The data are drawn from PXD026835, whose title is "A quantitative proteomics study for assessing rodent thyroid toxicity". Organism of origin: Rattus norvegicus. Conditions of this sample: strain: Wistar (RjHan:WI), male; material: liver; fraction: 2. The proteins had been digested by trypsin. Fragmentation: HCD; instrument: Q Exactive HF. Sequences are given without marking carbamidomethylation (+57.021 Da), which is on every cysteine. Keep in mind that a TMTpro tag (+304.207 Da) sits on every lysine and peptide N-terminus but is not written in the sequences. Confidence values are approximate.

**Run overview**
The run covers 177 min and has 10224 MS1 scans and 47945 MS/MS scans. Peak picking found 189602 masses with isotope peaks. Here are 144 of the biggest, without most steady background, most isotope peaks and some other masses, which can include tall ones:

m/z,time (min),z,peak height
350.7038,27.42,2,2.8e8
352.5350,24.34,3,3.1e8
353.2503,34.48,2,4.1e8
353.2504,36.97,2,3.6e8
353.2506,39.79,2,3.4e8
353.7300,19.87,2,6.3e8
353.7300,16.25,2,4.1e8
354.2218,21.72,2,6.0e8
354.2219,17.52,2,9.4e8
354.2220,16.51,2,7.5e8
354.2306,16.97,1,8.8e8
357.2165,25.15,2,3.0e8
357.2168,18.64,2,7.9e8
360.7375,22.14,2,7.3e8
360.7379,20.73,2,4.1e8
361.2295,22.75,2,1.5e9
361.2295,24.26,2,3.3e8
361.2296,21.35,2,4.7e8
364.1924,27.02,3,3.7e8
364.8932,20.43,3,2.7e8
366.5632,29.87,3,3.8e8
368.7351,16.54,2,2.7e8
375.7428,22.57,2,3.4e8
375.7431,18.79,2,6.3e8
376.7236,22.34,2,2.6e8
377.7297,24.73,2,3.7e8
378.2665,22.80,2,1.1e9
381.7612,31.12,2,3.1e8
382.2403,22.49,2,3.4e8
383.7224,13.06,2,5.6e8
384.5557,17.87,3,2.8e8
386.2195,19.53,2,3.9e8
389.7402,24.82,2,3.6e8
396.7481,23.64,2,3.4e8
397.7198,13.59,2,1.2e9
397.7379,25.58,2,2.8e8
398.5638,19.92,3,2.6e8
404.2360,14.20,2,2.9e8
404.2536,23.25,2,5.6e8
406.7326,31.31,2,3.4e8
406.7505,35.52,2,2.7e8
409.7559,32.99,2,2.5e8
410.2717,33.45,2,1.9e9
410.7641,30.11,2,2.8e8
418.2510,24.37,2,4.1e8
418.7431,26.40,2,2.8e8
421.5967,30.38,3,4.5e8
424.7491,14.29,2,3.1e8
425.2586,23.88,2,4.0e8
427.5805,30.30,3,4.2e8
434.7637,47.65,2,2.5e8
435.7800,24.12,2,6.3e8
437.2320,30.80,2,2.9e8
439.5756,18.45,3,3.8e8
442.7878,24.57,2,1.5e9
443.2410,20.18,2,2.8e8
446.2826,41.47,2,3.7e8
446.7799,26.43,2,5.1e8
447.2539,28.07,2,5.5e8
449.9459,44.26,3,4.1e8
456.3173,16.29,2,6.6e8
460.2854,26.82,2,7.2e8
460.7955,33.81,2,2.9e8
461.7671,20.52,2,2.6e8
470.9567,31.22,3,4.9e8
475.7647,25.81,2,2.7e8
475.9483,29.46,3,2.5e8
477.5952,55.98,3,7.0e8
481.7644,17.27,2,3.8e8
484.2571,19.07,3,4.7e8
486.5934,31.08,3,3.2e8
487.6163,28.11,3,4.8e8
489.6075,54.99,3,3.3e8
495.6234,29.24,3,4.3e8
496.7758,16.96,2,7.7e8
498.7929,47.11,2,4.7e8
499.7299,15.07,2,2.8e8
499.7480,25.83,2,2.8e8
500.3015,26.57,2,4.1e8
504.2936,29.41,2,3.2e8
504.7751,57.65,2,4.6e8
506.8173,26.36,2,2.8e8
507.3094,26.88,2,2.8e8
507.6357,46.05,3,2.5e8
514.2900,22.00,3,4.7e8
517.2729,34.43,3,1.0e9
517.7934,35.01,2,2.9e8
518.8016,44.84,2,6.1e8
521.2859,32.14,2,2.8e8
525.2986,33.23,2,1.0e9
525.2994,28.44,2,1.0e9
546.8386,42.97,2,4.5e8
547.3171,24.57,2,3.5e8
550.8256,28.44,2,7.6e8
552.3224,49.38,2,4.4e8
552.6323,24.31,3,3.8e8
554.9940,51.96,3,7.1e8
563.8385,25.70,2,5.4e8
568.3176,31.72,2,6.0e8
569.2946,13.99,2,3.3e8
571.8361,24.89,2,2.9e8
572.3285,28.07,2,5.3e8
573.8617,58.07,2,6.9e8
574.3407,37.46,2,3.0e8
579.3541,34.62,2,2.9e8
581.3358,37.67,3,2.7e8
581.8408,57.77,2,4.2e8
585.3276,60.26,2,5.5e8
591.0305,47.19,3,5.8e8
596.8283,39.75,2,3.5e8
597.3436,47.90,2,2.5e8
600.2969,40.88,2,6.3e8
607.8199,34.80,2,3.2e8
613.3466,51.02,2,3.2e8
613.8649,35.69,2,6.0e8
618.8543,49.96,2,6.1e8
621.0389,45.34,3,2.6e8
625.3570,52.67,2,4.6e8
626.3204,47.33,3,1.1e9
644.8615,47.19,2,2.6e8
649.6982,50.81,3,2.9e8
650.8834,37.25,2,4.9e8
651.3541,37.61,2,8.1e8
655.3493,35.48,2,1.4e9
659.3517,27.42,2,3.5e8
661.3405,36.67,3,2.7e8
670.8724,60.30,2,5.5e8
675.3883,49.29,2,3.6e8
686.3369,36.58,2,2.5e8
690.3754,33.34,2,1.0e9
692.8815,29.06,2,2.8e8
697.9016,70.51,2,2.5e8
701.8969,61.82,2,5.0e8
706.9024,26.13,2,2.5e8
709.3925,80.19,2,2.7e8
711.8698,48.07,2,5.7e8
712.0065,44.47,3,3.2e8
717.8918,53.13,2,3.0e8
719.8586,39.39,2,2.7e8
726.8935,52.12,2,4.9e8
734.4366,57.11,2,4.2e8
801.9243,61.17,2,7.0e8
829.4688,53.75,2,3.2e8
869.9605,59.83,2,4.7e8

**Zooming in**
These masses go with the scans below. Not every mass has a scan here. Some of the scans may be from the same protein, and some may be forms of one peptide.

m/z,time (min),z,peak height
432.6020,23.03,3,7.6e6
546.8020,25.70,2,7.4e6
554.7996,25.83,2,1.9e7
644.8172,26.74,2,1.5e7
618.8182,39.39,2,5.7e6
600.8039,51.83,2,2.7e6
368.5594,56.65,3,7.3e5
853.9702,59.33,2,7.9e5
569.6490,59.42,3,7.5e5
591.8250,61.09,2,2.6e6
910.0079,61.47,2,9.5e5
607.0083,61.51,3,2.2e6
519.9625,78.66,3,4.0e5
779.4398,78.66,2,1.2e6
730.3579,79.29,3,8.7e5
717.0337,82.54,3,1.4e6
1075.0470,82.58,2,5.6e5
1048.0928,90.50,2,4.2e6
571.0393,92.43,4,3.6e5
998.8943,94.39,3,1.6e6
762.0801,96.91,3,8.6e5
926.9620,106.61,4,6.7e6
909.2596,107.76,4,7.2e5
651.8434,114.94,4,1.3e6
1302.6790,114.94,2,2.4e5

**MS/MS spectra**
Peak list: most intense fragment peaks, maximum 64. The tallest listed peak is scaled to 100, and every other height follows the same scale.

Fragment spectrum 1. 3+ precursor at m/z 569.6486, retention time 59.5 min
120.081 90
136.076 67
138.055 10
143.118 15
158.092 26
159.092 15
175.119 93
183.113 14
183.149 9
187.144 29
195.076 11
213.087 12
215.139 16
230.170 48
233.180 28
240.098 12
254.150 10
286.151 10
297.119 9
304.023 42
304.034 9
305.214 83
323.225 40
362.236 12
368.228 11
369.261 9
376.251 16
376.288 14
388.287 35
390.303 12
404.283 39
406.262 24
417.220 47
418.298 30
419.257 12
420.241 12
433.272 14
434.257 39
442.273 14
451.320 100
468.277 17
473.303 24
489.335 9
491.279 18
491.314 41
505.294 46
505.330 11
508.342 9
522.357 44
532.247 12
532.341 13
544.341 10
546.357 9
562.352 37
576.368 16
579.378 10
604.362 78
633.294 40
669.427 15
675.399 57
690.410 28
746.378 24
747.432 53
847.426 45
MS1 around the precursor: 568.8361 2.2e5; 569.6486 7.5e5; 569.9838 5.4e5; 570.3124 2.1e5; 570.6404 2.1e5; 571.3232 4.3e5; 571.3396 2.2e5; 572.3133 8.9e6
Fragment ions: 158.092 = y1-NH3; 175.119 = y1; 286.151 = y2-NH3; 305.214 = tag ion; 376.288 = a1; 404.283 = b1; 417.220 = y3; 473.303 = b2-H2O; 491.314 = b2; 532.247 = y4; 544.341 = b3-H2O; 562.352 = b3; 633.294 = y5; 690.410 = b4; 746.378 = y6; 747.432 = b5; 847.426 = y7
Candidate: VSAQGITLTDNQR
Confidence: almost certain, 99%
Source protein: Tensin 1 (Tns1, A0A8I6A656)

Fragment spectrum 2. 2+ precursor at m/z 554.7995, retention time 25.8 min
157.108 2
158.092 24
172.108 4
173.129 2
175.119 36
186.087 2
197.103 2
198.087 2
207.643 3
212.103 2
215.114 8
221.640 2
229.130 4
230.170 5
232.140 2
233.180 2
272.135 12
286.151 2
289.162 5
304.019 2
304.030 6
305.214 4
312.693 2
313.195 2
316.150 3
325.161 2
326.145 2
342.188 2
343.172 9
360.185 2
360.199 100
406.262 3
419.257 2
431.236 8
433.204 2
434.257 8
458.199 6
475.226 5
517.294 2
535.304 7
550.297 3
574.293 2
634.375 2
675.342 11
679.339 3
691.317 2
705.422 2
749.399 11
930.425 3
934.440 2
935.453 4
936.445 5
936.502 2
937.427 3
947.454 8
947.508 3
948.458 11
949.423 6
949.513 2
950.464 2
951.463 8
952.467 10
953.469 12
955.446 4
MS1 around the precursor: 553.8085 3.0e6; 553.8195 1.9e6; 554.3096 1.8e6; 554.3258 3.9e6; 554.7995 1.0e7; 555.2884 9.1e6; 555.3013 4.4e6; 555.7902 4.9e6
Fragment ions: 157.108 = y1-H2O; 158.092 = y1-NH3; 175.119 = y1; 186.087 = AGG internal; 215.114 = y2-NH3; 232.140 = y2; 272.135 = y3-NH3; 289.162 = y3; 305.214 = tag ion; 316.150 = TVD internal; 342.188 = y4-H2O; 343.172 = y4-NH3; 360.199 = y4; 406.262 = a1; 434.257 = b1; 458.199 = y5-NH3; 475.226 = y5; 517.294 = b2-H2O; 535.304 = b2; 574.293 = y6; 634.375 = b3; 675.342 = y7; 749.399 = b4
Candidate: ETVDAGGR
Confidence: almost certain, 99%
Source protein: GDH/6PGL endoplasmic bifunctional protein (H6pd, A6IUC4)
Apparently also in the isolation window: NMEAGAGR, 2+, precursor 555.29. Ions: 431.236 = y5; 550.297 = b2; 679.339 = b3; 691.317 = y7; 935.453 = b7

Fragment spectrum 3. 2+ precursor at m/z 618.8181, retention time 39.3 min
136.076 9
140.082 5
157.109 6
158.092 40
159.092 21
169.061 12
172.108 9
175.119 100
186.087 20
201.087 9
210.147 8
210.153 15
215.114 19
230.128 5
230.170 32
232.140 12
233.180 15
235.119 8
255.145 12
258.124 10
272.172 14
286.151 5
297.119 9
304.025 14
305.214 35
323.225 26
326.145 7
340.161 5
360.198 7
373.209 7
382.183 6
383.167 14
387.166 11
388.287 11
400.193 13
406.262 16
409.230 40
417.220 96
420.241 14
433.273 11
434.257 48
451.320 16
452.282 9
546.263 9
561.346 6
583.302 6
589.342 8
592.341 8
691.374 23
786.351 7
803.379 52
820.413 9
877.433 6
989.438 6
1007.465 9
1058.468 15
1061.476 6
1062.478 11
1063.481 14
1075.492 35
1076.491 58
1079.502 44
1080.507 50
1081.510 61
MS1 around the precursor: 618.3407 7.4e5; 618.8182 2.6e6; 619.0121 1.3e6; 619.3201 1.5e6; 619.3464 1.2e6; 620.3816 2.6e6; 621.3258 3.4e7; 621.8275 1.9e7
Fragment ions: 157.109 = y1-H2O; 158.092 = y1-NH3; 159.092 = imm(W); 175.119 = y1; 215.114 = y2-NH3; 232.140 = y2; 305.214 = tag ion; 360.198 = y3; 387.166 = WAE internal; 400.193 = y4-NH3; 406.262 = a1; 417.220 = y4; 434.257 = b1; 546.263 = y5; 592.341 = a2; 691.374 = b3; 786.351 = y7-NH3; 803.379 = y7; 820.413 = b4; 877.433 = b5
Candidate: EWAEGQGR
Confidence: almost certain, 99%
Source protein: Acetyl-coenzyme A thioesterase (Acot12, Q99NB7)

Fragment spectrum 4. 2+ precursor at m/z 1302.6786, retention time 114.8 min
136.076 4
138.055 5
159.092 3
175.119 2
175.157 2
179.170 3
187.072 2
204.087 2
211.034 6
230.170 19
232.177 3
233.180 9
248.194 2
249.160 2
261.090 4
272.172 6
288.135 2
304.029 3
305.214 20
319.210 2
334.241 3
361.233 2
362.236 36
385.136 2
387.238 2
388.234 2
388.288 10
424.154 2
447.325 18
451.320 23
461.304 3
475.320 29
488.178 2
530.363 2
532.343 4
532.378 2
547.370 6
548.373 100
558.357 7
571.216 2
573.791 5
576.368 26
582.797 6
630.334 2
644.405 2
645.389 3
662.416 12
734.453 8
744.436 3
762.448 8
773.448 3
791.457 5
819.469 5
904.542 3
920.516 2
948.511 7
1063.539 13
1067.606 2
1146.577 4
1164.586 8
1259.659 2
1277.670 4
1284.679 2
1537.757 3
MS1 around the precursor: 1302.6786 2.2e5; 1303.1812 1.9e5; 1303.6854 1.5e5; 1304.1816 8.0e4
Fragment ions: 136.076 = imm(Y); 159.092 = imm(W); 187.072 = GE internal; 261.090 = ME internal; 288.135 = TW internal; 305.214 = tag ion; 334.241 = a1; 362.236 = b1; 424.154 = MEY internal; 447.325 = a2; 451.320 = y1; 475.320 = b2; 488.178 = WGED internal; 530.363 = y2-H2O; 548.373 = y2; 558.357 = b3-H2O; 576.368 = b3; 644.405 = y3-H2O; 645.389 = y3-NH3; 662.416 = y3; 734.453 = a4; 744.436 = b4-H2O; 762.448 = b4; 773.448 = y4-H2O; 791.457 = y4; 819.469 = b5; 904.542 = y5; 920.516 = a6; 948.511 = b6; 1063.539 = b7; 1067.606 = y6; 1146.577 = b8-H2O; 1164.586 = b8; 1259.659 = b9-H2O; 1277.670 = b9; 1537.757 = b11
Candidate: GITWGEDTLMEYLENPK
Confidence: almost certain, 99%
Source protein: Cytochrome c, somatic (Cycs, P62898)

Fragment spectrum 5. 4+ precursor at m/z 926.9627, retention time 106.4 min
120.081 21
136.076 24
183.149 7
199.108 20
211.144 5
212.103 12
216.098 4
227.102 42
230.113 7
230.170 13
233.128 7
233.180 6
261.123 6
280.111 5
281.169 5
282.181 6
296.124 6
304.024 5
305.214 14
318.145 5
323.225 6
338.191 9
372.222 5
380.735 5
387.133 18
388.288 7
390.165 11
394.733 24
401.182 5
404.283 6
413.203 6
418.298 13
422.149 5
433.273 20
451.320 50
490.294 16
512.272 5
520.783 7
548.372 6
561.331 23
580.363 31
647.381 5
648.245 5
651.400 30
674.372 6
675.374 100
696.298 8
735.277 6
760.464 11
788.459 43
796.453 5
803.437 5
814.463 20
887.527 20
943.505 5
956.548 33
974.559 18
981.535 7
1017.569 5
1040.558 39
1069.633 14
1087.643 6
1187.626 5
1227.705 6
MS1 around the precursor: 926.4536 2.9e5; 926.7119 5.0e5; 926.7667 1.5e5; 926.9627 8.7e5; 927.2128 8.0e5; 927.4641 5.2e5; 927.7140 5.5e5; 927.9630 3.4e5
Fragment ions: nothing assigned
Candidate: unidentified

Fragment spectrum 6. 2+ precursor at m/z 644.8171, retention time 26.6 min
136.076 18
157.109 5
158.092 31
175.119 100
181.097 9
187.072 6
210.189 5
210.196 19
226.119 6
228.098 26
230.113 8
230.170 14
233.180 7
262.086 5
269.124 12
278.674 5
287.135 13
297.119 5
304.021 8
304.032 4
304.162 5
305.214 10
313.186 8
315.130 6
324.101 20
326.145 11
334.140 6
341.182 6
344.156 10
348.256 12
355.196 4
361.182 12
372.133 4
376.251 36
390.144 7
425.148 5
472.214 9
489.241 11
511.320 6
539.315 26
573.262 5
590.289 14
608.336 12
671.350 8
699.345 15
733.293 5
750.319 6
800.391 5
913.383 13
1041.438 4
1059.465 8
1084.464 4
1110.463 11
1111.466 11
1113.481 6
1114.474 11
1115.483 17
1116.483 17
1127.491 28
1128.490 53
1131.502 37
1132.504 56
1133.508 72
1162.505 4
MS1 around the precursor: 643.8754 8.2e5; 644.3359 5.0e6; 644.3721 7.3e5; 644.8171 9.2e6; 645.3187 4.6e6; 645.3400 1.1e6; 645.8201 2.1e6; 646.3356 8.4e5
Fragment ions: 136.076 = imm(Y); 157.109 = y1-H2O; 158.092 = y1-NH3; 175.119 = y1; 287.135 = y2-NH3; 297.119 = QGE-H2O internal; 304.162 = y2; 305.214 = tag ion; 315.130 = QGE internal; 344.156 = y3-NH3; 348.256 = a1; 361.182 = y3; 372.133 = CTQ-H2O internal; 376.251 = b1; 390.144 = CTQ internal; 425.148 = YCT internal; 472.214 = y4-NH3; 489.241 = y4; 511.320 = a2; 539.315 = b2; 573.262 = y5-NH3; 590.289 = y5; 671.350 = a3; 699.345 = b3; 733.293 = y6-NH3; 750.319 = y6; 800.391 = b4; 913.383 = y7
Candidate: AYCTQGER
Confidence: almost certain, 99%
Source protein: GDH/6PGL endoplasmic bifunctional protein (H6pd, A6IUC4)

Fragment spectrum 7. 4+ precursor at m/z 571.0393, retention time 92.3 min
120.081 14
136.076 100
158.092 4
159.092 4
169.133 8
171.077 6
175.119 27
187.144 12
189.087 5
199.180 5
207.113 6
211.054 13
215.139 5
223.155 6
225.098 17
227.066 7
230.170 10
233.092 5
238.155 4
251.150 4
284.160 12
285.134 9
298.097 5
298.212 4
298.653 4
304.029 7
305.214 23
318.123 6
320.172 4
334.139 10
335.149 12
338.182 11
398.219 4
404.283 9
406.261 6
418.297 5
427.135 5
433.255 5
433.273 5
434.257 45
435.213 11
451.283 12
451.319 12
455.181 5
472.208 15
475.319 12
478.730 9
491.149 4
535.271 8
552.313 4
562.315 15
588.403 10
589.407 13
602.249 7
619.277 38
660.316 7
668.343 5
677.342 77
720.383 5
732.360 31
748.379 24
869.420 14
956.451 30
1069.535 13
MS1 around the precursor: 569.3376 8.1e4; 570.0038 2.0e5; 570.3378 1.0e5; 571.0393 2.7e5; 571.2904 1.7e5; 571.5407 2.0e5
Fragment ions: 120.081 = imm(F); 136.076 = imm(Y); 158.092 = y1-NH3; 171.077 = ST-H2O internal; 175.119 = y1; 187.144 = TL-CO internal; 189.087 = ST internal; 215.139 = TL internal; 223.155 = HI-CO internal; 225.098 = SH internal; 251.150 = HI internal; 285.134 = FH internal; 298.097 = HC internal; 305.214 = tag ion; 318.123 = y2-NH3; 320.172 = LSH-H2O internal; 335.149 = y2; 338.182 = LSH internal; 398.219 = HIF internal; 406.261 = a1; 434.257 = b1; 435.213 = y6++; 455.181 = y3-NH3; 472.208 = y3; 478.730 = y7++; 535.271 = y8++; 562.315 = b2; 602.249 = y4-NH3; 619.277 = y4; 660.316 = b3-NH3; 677.342 = b3; 720.383 = a4; 732.360 = y5; 748.379 = b4; 869.420 = y6; 956.451 = y7; 1069.535 = y8
Candidate: EQDAYSTLLSHIFHCR
Confidence: almost certain, 99%
Source protein: GDH/6PGL endoplasmic bifunctional protein (H6pd, A6IUC4)

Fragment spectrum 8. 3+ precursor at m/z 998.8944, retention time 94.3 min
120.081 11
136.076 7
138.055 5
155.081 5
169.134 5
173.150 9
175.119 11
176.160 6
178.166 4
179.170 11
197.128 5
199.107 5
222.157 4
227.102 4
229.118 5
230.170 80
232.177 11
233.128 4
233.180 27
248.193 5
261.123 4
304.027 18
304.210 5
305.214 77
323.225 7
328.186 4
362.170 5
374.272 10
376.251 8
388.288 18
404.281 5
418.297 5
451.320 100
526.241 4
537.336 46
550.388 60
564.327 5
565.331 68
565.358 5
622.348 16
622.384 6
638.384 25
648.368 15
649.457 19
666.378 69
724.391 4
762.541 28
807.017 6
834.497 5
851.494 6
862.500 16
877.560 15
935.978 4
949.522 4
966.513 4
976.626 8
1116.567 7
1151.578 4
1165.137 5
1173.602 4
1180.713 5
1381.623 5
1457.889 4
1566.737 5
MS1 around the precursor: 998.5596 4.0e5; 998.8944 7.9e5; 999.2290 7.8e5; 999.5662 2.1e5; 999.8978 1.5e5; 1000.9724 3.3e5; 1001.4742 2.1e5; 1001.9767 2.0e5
Fragment ions: 120.081 = imm(F); 136.076 = imm(Y); 169.134 = PV-CO internal; 197.128 = PV internal; 199.107 = TP internal; 229.118 = DL internal; 305.214 = tag ion; 328.186 = VDL internal; 362.170 = YTP internal; 374.272 = a1; 451.320 = y1; 537.336 = a2; 550.388 = y2; 565.331 = b2; 638.384 = a3; 648.368 = b3-H2O; 649.457 = y3; 666.378 = b3; 762.541 = y4; 807.017 = y9++; 862.500 = b5; 877.560 = y5; 935.978 = b12++; 949.522 = b6; 976.626 = y6; 1116.567 = b15++; 1151.578 = b8; 1180.713 = y8
Candidate: PYTPVSSDDDKGFVDLVVK picked at isotope +1
Confidence: highly likely, 90%

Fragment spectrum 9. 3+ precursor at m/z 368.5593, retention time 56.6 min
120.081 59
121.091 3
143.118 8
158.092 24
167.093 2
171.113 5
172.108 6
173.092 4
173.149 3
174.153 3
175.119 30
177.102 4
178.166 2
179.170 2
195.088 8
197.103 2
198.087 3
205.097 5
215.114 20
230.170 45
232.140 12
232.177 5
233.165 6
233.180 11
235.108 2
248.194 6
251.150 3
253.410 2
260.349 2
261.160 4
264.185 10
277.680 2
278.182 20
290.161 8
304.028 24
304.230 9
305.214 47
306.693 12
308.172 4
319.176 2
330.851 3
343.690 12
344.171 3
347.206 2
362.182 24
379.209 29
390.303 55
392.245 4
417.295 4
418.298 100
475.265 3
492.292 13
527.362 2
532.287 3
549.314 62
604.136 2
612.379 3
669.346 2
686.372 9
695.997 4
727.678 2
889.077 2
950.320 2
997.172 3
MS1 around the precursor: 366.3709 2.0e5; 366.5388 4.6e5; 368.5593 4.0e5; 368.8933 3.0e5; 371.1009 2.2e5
Fragment ions: 120.081 = imm(F); 143.118 = GL-CO internal; 158.092 = y1-NH3; 167.093 = HG-CO internal; 171.113 = GL internal; 175.119 = y1; 177.102 = FG-CO internal; 195.088 = HG internal; 205.097 = FG internal; 215.114 = y2-NH3; 232.140 = y2; 233.165 = LF-CO internal; 261.160 = LF internal; 278.182 = b2++; 305.214 = tag ion; 306.693 = b3++; 308.172 = HGL internal; 343.690 = y6++; 362.182 = y3-NH3; 379.209 = y3; 390.303 = a1; 418.298 = b1; 475.265 = y4-NH3; 492.292 = y4; 527.362 = a2; 532.287 = y5-NH3; 549.314 = y5; 612.379 = b3; 669.346 = y6-NH3; 686.372 = y6
Candidate: LHGLFGR
Confidence: almost certain, 99%
Source protein: Cytochrome c, somatic (Cycs, P62898)

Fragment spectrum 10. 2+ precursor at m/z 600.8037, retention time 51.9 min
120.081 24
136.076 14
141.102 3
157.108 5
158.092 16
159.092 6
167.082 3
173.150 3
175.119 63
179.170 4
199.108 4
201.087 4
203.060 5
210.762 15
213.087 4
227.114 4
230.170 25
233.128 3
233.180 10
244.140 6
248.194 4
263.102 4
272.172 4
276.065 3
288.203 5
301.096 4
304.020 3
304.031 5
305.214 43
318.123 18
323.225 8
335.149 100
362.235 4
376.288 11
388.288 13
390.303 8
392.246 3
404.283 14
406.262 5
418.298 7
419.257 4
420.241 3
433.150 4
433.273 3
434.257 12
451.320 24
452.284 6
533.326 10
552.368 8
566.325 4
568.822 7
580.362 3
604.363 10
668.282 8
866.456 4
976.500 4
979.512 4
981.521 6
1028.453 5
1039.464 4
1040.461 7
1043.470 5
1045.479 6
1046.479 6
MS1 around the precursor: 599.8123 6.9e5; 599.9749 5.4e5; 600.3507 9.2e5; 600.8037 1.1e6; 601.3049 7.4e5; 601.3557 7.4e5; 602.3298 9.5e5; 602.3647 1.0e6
Fragment ions: 120.081 = imm(F); 157.108 = y1-H2O; 158.092 = y1-NH3; 175.119 = y1; 201.087 = EA internal; 263.102 = FD internal; 276.065 = DC internal; 305.214 = tag ion; 318.123 = y2-NH3; 335.149 = y2; 376.288 = a1; 404.283 = b1; 433.150 = y3-NH3; 533.326 = b2; 604.363 = b3; 668.282 = y5; 866.456 = b5
Candidate: VEAFDCR
Confidence: highly likely, 95%
Source protein: Acetyl-coenzyme A thioesterase (Acot12, Q99NB7)

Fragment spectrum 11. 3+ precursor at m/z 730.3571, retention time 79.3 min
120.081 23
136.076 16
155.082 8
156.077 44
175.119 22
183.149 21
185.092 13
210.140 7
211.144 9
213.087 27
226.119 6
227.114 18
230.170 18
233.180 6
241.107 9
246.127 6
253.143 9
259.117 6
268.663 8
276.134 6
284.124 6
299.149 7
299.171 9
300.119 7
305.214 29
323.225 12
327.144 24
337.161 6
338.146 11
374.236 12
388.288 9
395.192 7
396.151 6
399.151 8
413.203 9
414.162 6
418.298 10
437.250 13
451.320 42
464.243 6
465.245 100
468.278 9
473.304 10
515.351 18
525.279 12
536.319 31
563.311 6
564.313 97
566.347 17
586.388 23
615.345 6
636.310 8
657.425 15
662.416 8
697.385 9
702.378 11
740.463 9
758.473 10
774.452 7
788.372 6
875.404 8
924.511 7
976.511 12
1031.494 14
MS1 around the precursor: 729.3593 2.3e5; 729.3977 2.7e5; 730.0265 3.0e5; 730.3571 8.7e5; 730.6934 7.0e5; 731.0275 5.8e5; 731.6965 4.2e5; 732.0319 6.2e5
Fragment ions: 120.081 = imm(F); 156.077 = y1; 226.119 = y4-NH3++; 227.114 = y2; 299.171 = QGL internal; 300.119 = SDP internal; 305.214 = tag ion; 337.161 = y3-H2O; 338.146 = y3-NH3; 413.203 = PLSD internal; 414.162 = PDSN internal; 437.250 = a1; 465.245 = b1; 525.279 = y5; 536.319 = a2; 564.313 = b2; 636.310 = y6-NH3; 774.452 = b4; 976.511 = b6
Candidate: CVPLSDPDSNFQGLQAH
Confidence: highly likely, 85%
Source protein: GDH/6PGL endoplasmic bifunctional protein (H6pd, A6IUC4)

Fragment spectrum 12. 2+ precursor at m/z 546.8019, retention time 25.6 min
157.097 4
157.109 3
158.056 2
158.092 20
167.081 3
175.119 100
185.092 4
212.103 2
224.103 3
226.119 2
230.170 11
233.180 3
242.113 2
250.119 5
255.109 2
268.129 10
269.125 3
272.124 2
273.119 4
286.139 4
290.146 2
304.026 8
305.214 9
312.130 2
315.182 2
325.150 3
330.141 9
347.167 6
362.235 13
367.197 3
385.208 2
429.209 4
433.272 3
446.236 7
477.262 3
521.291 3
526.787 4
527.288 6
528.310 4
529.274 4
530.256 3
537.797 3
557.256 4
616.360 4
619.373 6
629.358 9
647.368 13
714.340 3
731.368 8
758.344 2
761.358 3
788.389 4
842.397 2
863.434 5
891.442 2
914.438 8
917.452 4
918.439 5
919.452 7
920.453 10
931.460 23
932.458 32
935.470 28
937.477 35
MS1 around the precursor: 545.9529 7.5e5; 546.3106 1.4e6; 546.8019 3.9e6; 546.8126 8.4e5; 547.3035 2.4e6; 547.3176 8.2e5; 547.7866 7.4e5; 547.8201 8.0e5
Fragment ions: 157.097 = VG internal; 157.109 = y1-H2O; 158.092 = y1-NH3; 167.081 = PS-H2O internal; 175.119 = y1; 185.092 = PS internal; 268.129 = PST-H2O internal; 272.124 = VGD internal; 273.119 = y2-NH3; 286.139 = PST internal; 290.146 = y2; 305.214 = tag ion; 330.141 = y3-NH3; 347.167 = y3; 362.235 = b1; 385.208 = PSTV internal; 429.209 = y4-NH3; 446.236 = y4; 528.310 = b3-H2O; 529.274 = y5-H2O; 530.256 = y5-NH3; 537.797 = parent-H2O++; 557.256 = PSTVGD internal; 619.373 = a4; 629.358 = b4-H2O; 647.368 = b4; 714.340 = y7-NH3; 731.368 = y7
Candidate: GPSTVGDR
Confidence: almost certain, 98%
Source protein: Acetyl-coenzyme A thioesterase (Acot12, Q99NB7)

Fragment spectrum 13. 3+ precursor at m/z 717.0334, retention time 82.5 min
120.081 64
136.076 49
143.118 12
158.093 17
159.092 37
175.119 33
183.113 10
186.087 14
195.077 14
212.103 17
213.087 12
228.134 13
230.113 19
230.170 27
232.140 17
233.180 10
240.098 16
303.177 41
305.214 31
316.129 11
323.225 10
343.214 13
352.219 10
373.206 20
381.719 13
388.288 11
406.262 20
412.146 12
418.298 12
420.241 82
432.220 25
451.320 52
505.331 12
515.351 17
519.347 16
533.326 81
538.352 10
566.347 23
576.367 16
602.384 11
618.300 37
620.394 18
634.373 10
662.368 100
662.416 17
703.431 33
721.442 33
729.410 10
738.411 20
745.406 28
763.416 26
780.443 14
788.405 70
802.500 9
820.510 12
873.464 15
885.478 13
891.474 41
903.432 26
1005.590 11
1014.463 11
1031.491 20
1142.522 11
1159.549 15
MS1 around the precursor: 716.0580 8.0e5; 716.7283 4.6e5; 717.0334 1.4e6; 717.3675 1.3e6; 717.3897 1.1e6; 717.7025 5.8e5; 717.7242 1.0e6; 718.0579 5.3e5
Fragment ions: 158.093 = y1-NH3; 159.092 = imm(W); 175.119 = y1; 212.103 = TQ-H2O internal; 228.134 = QV internal; 230.113 = TQ internal; 232.140 = y2; 303.177 = y3; 305.214 = tag ion; 316.129 = WE internal; 420.241 = b1; 432.220 = y4; 505.331 = a2; 533.326 = b2; 618.300 = y5; 634.373 = a3; 662.368 = b3; 745.406 = b4-H2O; 763.416 = b4; 788.405 = y7; 873.464 = b5-H2O; 891.474 = b5; 903.432 = y8; 1014.463 = y9-NH3; 1031.491 = y9; 1142.522 = y10-NH3; 1159.549 = y10
Candidate: DIETQVQQDGLWEAGR
Confidence: almost certain, 99%
Source protein: GDH/6PGL endoplasmic bifunctional protein (H6pd, A6IUC4)

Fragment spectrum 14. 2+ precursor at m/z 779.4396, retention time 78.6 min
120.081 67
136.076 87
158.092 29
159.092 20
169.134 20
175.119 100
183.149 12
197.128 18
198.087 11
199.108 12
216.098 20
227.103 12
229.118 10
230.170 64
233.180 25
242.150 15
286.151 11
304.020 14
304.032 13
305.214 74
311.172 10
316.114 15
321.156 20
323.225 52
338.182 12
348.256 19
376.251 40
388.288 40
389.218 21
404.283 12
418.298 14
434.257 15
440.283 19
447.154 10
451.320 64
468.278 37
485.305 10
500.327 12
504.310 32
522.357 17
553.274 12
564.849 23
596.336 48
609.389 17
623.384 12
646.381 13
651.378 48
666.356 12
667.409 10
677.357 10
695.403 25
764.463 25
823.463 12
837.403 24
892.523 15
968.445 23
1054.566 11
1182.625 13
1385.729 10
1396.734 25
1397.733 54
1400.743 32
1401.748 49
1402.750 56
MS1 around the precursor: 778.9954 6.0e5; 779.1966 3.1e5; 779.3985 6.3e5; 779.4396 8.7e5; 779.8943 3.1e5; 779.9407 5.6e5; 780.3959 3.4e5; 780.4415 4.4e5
Fragment ions: 120.081 = imm(F); 136.076 = imm(Y); 158.092 = y1-NH3; 175.119 = y1; 305.214 = tag ion; 321.156 = y2-NH3; 338.182 = y2; 348.256 = a1; 376.251 = b1; 389.218 = QFL internal; 504.310 = b2; 553.274 = y4; 623.384 = a3; 651.378 = b3; 666.356 = y5; 764.463 = b4; 892.523 = b5; 1054.566 = y8; 1182.625 = y9
Candidate: AQFLQLSQYR
Confidence: almost certain, 99%
Source protein: GDH/6PGL endoplasmic bifunctional protein (H6pd, A6IUC4)

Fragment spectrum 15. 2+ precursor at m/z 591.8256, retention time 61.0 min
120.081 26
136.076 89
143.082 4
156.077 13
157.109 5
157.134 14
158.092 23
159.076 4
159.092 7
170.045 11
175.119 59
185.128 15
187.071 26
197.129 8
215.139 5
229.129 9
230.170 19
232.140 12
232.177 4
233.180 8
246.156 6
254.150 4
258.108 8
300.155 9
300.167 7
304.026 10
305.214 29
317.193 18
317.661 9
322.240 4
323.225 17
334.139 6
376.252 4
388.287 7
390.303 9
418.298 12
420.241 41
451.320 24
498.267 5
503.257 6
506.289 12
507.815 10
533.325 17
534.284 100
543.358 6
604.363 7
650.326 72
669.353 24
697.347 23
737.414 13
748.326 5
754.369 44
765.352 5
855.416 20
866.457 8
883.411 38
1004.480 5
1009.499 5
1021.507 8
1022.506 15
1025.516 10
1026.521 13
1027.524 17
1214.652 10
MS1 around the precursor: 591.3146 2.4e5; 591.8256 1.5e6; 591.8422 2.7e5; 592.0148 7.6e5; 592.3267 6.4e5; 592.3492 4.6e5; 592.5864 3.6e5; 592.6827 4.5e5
Fragment ions: 120.081 = imm(F); 157.109 = y1-H2O; 158.092 = y1-NH3; 175.119 = y1; 229.129 = y2-NH3; 246.156 = y2; 258.108 = GEA internal; 300.167 = y3-NH3; 305.214 = tag ion; 317.193 = y3; 334.139 = FGE internal; 390.303 = a1; 418.298 = b1; 503.257 = y5; 533.325 = b2; 650.326 = y6; 737.414 = b4; 748.326 = y7-NH3; 765.352 = y7; 866.457 = b5
Candidate: IDFGEAAR
Confidence: almost certain, 99%
Source protein: Guanine nucleotide-binding protein G(i) subunit alpha-3 (Gnai3, P08753)

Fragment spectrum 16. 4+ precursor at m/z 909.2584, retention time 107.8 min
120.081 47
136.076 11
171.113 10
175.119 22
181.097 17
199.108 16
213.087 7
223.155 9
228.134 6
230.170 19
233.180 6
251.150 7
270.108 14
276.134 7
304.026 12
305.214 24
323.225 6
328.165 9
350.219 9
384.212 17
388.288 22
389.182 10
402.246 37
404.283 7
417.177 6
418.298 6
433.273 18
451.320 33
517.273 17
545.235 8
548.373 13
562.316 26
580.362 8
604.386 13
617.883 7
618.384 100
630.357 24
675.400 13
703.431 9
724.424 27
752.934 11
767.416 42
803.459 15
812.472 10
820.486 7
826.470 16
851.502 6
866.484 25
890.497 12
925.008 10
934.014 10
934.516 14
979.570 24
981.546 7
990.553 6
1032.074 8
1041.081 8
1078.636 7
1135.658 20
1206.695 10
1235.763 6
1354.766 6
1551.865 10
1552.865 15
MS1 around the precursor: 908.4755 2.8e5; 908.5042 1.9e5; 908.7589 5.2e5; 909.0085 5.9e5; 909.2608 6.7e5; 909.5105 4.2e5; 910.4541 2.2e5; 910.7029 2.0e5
Fragment ions: 120.081 = imm(F); 171.113 = TP-CO internal; 175.119 = y1; 181.097 = TP-H2O internal; 199.108 = TP internal; 213.087 = PD internal; 223.155 = HI-CO internal; 228.134 = NL internal; 251.150 = HI internal; 270.108 = PDG internal; 276.134 = FQ internal; 305.214 = tag ion; 350.219 = LVH internal; 384.212 = y6++; 402.246 = y3; 417.177 = PDGF internal; 433.273 = b1; 517.273 = y4; 545.235 = PDGFQ internal; 562.316 = b2; 618.384 = b5++; 630.357 = y5; 675.400 = b3; 724.424 = b7++; 752.934 = b8++; 767.416 = y6; 803.459 = b4; 826.470 = b9++; 866.484 = y7; 890.497 = b10++; 925.008 = b11-H2O++; 934.014 = b11++; 934.516 = b11++ iso1; 979.570 = y8; 981.546 = b12-H2O++; 990.553 = b12++; 1032.074 = b13-H2O++; 1041.081 = b13++; 1078.636 = y9; 1135.658 = y10; 1206.695 = y11; 1235.763 = b5; 1551.865 = y14; 1552.865 = y14 iso1
Candidate: QELQKPDGFQSLTPTFAGVLVHIDNLR picked at isotope +2
Confidence: almost certain, 99%
Source protein: GDH/6PGL endoplasmic bifunctional protein (H6pd, A6IUC4)

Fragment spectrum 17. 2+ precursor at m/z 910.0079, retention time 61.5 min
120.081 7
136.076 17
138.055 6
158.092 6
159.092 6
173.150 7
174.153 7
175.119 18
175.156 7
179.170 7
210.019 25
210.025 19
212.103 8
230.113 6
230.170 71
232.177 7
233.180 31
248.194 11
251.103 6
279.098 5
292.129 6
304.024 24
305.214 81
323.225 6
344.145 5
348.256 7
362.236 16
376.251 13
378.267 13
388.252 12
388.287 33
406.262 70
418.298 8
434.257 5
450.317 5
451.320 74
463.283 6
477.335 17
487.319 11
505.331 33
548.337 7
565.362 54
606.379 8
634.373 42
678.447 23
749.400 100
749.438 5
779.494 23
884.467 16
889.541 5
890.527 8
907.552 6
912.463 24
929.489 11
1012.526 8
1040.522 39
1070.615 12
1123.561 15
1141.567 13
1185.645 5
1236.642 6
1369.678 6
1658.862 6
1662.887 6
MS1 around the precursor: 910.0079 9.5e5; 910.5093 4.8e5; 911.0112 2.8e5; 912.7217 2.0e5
Fragment ions: 136.076 = imm(Y); 212.103 = QT-H2O internal; 230.113 = QT internal; 251.103 = DY-CO internal; 279.098 = DY internal; 292.129 = YQ internal; 305.214 = tag ion; 344.145 = VED internal; 378.267 = a1; 406.262 = b1; 451.320 = y1; 477.335 = a2; 487.319 = b2-H2O; 505.331 = b2; 548.337 = y2-NH3; 565.362 = y2; 606.379 = a3; 634.373 = b3; 678.447 = y3; 749.400 = b4; 779.494 = y4; 884.467 = a5; 889.541 = y5-H2O; 890.527 = y5-NH3; 907.552 = y5; 912.463 = b5; 1012.526 = a6; 1040.522 = b6; 1070.615 = y6; 1123.561 = b7-H2O; 1141.567 = b7; 1185.645 = y7; 1236.642 = b8-H2O
Candidate: TVEDYQTLNK
Confidence: almost certain, 99%
Source protein: GDH/6PGL endoplasmic bifunctional protein (H6pd, A6IUC4)

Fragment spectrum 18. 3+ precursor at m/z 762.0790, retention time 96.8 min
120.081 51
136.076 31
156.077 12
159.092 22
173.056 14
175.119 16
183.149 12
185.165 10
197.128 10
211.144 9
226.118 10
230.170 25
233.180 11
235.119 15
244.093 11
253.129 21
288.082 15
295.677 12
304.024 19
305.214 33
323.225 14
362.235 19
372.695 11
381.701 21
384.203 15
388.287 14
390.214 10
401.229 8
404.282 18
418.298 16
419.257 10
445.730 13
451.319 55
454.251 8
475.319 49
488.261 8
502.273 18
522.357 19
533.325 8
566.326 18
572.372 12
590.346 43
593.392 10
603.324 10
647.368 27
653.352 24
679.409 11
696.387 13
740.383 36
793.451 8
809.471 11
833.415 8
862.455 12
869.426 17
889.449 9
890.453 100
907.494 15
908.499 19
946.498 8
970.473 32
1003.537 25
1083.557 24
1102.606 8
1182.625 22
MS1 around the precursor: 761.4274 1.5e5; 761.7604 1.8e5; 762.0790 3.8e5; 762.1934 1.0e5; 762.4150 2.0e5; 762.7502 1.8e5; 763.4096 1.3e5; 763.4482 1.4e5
Fragment ions: 120.081 = imm(F); 156.077 = y1; 173.056 = DG internal; 235.119 = y2-H2O; 244.093 = DQ internal; 253.129 = y2; 288.082 = DGD internal; 305.214 = tag ion; 362.235 = b1; 401.229 = PFR internal; 475.319 = b2; 488.261 = SPFR internal; 590.346 = b3; 647.368 = b4; 653.352 = y5; 740.383 = y6; 862.455 = a6; 869.426 = y7; 890.453 = b6; 970.473 = y8; 1003.537 = b7; 1083.557 = y9; 1102.606 = b8; 1182.625 = y10
Candidate: GLDGDQLVVLTESPFRPH
Confidence: almost certain, 99%
Source protein: GDH/6PGL endoplasmic bifunctional protein (H6pd, A6IUC4)

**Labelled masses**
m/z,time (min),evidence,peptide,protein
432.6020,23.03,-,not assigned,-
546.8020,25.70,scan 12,GPSTVGDR,Acot12
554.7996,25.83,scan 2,ETVDAGGR,H6pd
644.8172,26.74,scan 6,AYCTQGER,H6pd
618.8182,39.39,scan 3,EWAEGQGR,Acot12
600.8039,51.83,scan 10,VEAFDCR,Acot12
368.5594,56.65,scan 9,LHGLFGR,Cycs
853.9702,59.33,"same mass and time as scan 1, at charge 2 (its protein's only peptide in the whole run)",VSAQGITLTDNQR,Tns1 (rests on one peptide)
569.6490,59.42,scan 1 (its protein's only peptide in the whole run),VSAQGITLTDNQR,Tns1 (rests on one peptide)
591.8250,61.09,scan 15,IDFGEAAR,Gnai3
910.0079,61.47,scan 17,TVEDYQTLNK,H6pd
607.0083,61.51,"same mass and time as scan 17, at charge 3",TVEDYQTLNK,H6pd
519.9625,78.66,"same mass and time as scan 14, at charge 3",AQFLQLSQYR,H6pd
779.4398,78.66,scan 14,AQFLQLSQYR,H6pd
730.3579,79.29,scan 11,CVPLSDPDSNFQGLQAH,H6pd
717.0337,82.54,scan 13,DIETQVQQDGLWEAGR,H6pd
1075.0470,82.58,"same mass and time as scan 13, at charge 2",DIETQVQQDGLWEAGR,H6pd
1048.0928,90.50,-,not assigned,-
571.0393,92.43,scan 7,EQDAYSTLLSHIFHCR,H6pd
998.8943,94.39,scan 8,PYTPVSSDDDKGFVDLVVK picked at isotope +1,-
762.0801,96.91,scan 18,GLDGDQLVVLTESPFRPH,H6pd
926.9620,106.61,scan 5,not assigned,-
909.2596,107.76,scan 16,QELQKPDGFQSLTPTFAGVLVHIDNLR picked at isotope +2,H6pd
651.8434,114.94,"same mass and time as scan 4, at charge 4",GITWGEDTLMEYLENPK,Cycs
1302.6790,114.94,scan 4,GITWGEDTLMEYLENPK,Cycs

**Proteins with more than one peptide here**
- Scans 2, 6, 7, 11, 13, 14, 16, 17 and 18: 9 peptides of GDH/6PGL endoplasmic bifunctional protein (H6pd, A6IUC4). These scans cover residues 105-114, 118-143, 248-255, 327-353, 382-389, 460-475, 629-645 and 715-732 of its 797 residues.
- Scans 3, 10 and 12: 3 peptides of Acetyl-coenzyme A thioesterase (Acot12, Q99NB7). These scans cover residues 238-245 and 266-280 of its 556 residues.
- Scans 4 and 9: 2 peptides of Cytochrome c, somatic (Cycs, P62898). These scans cover residues 33-39 and 57-73 of its 105 residues.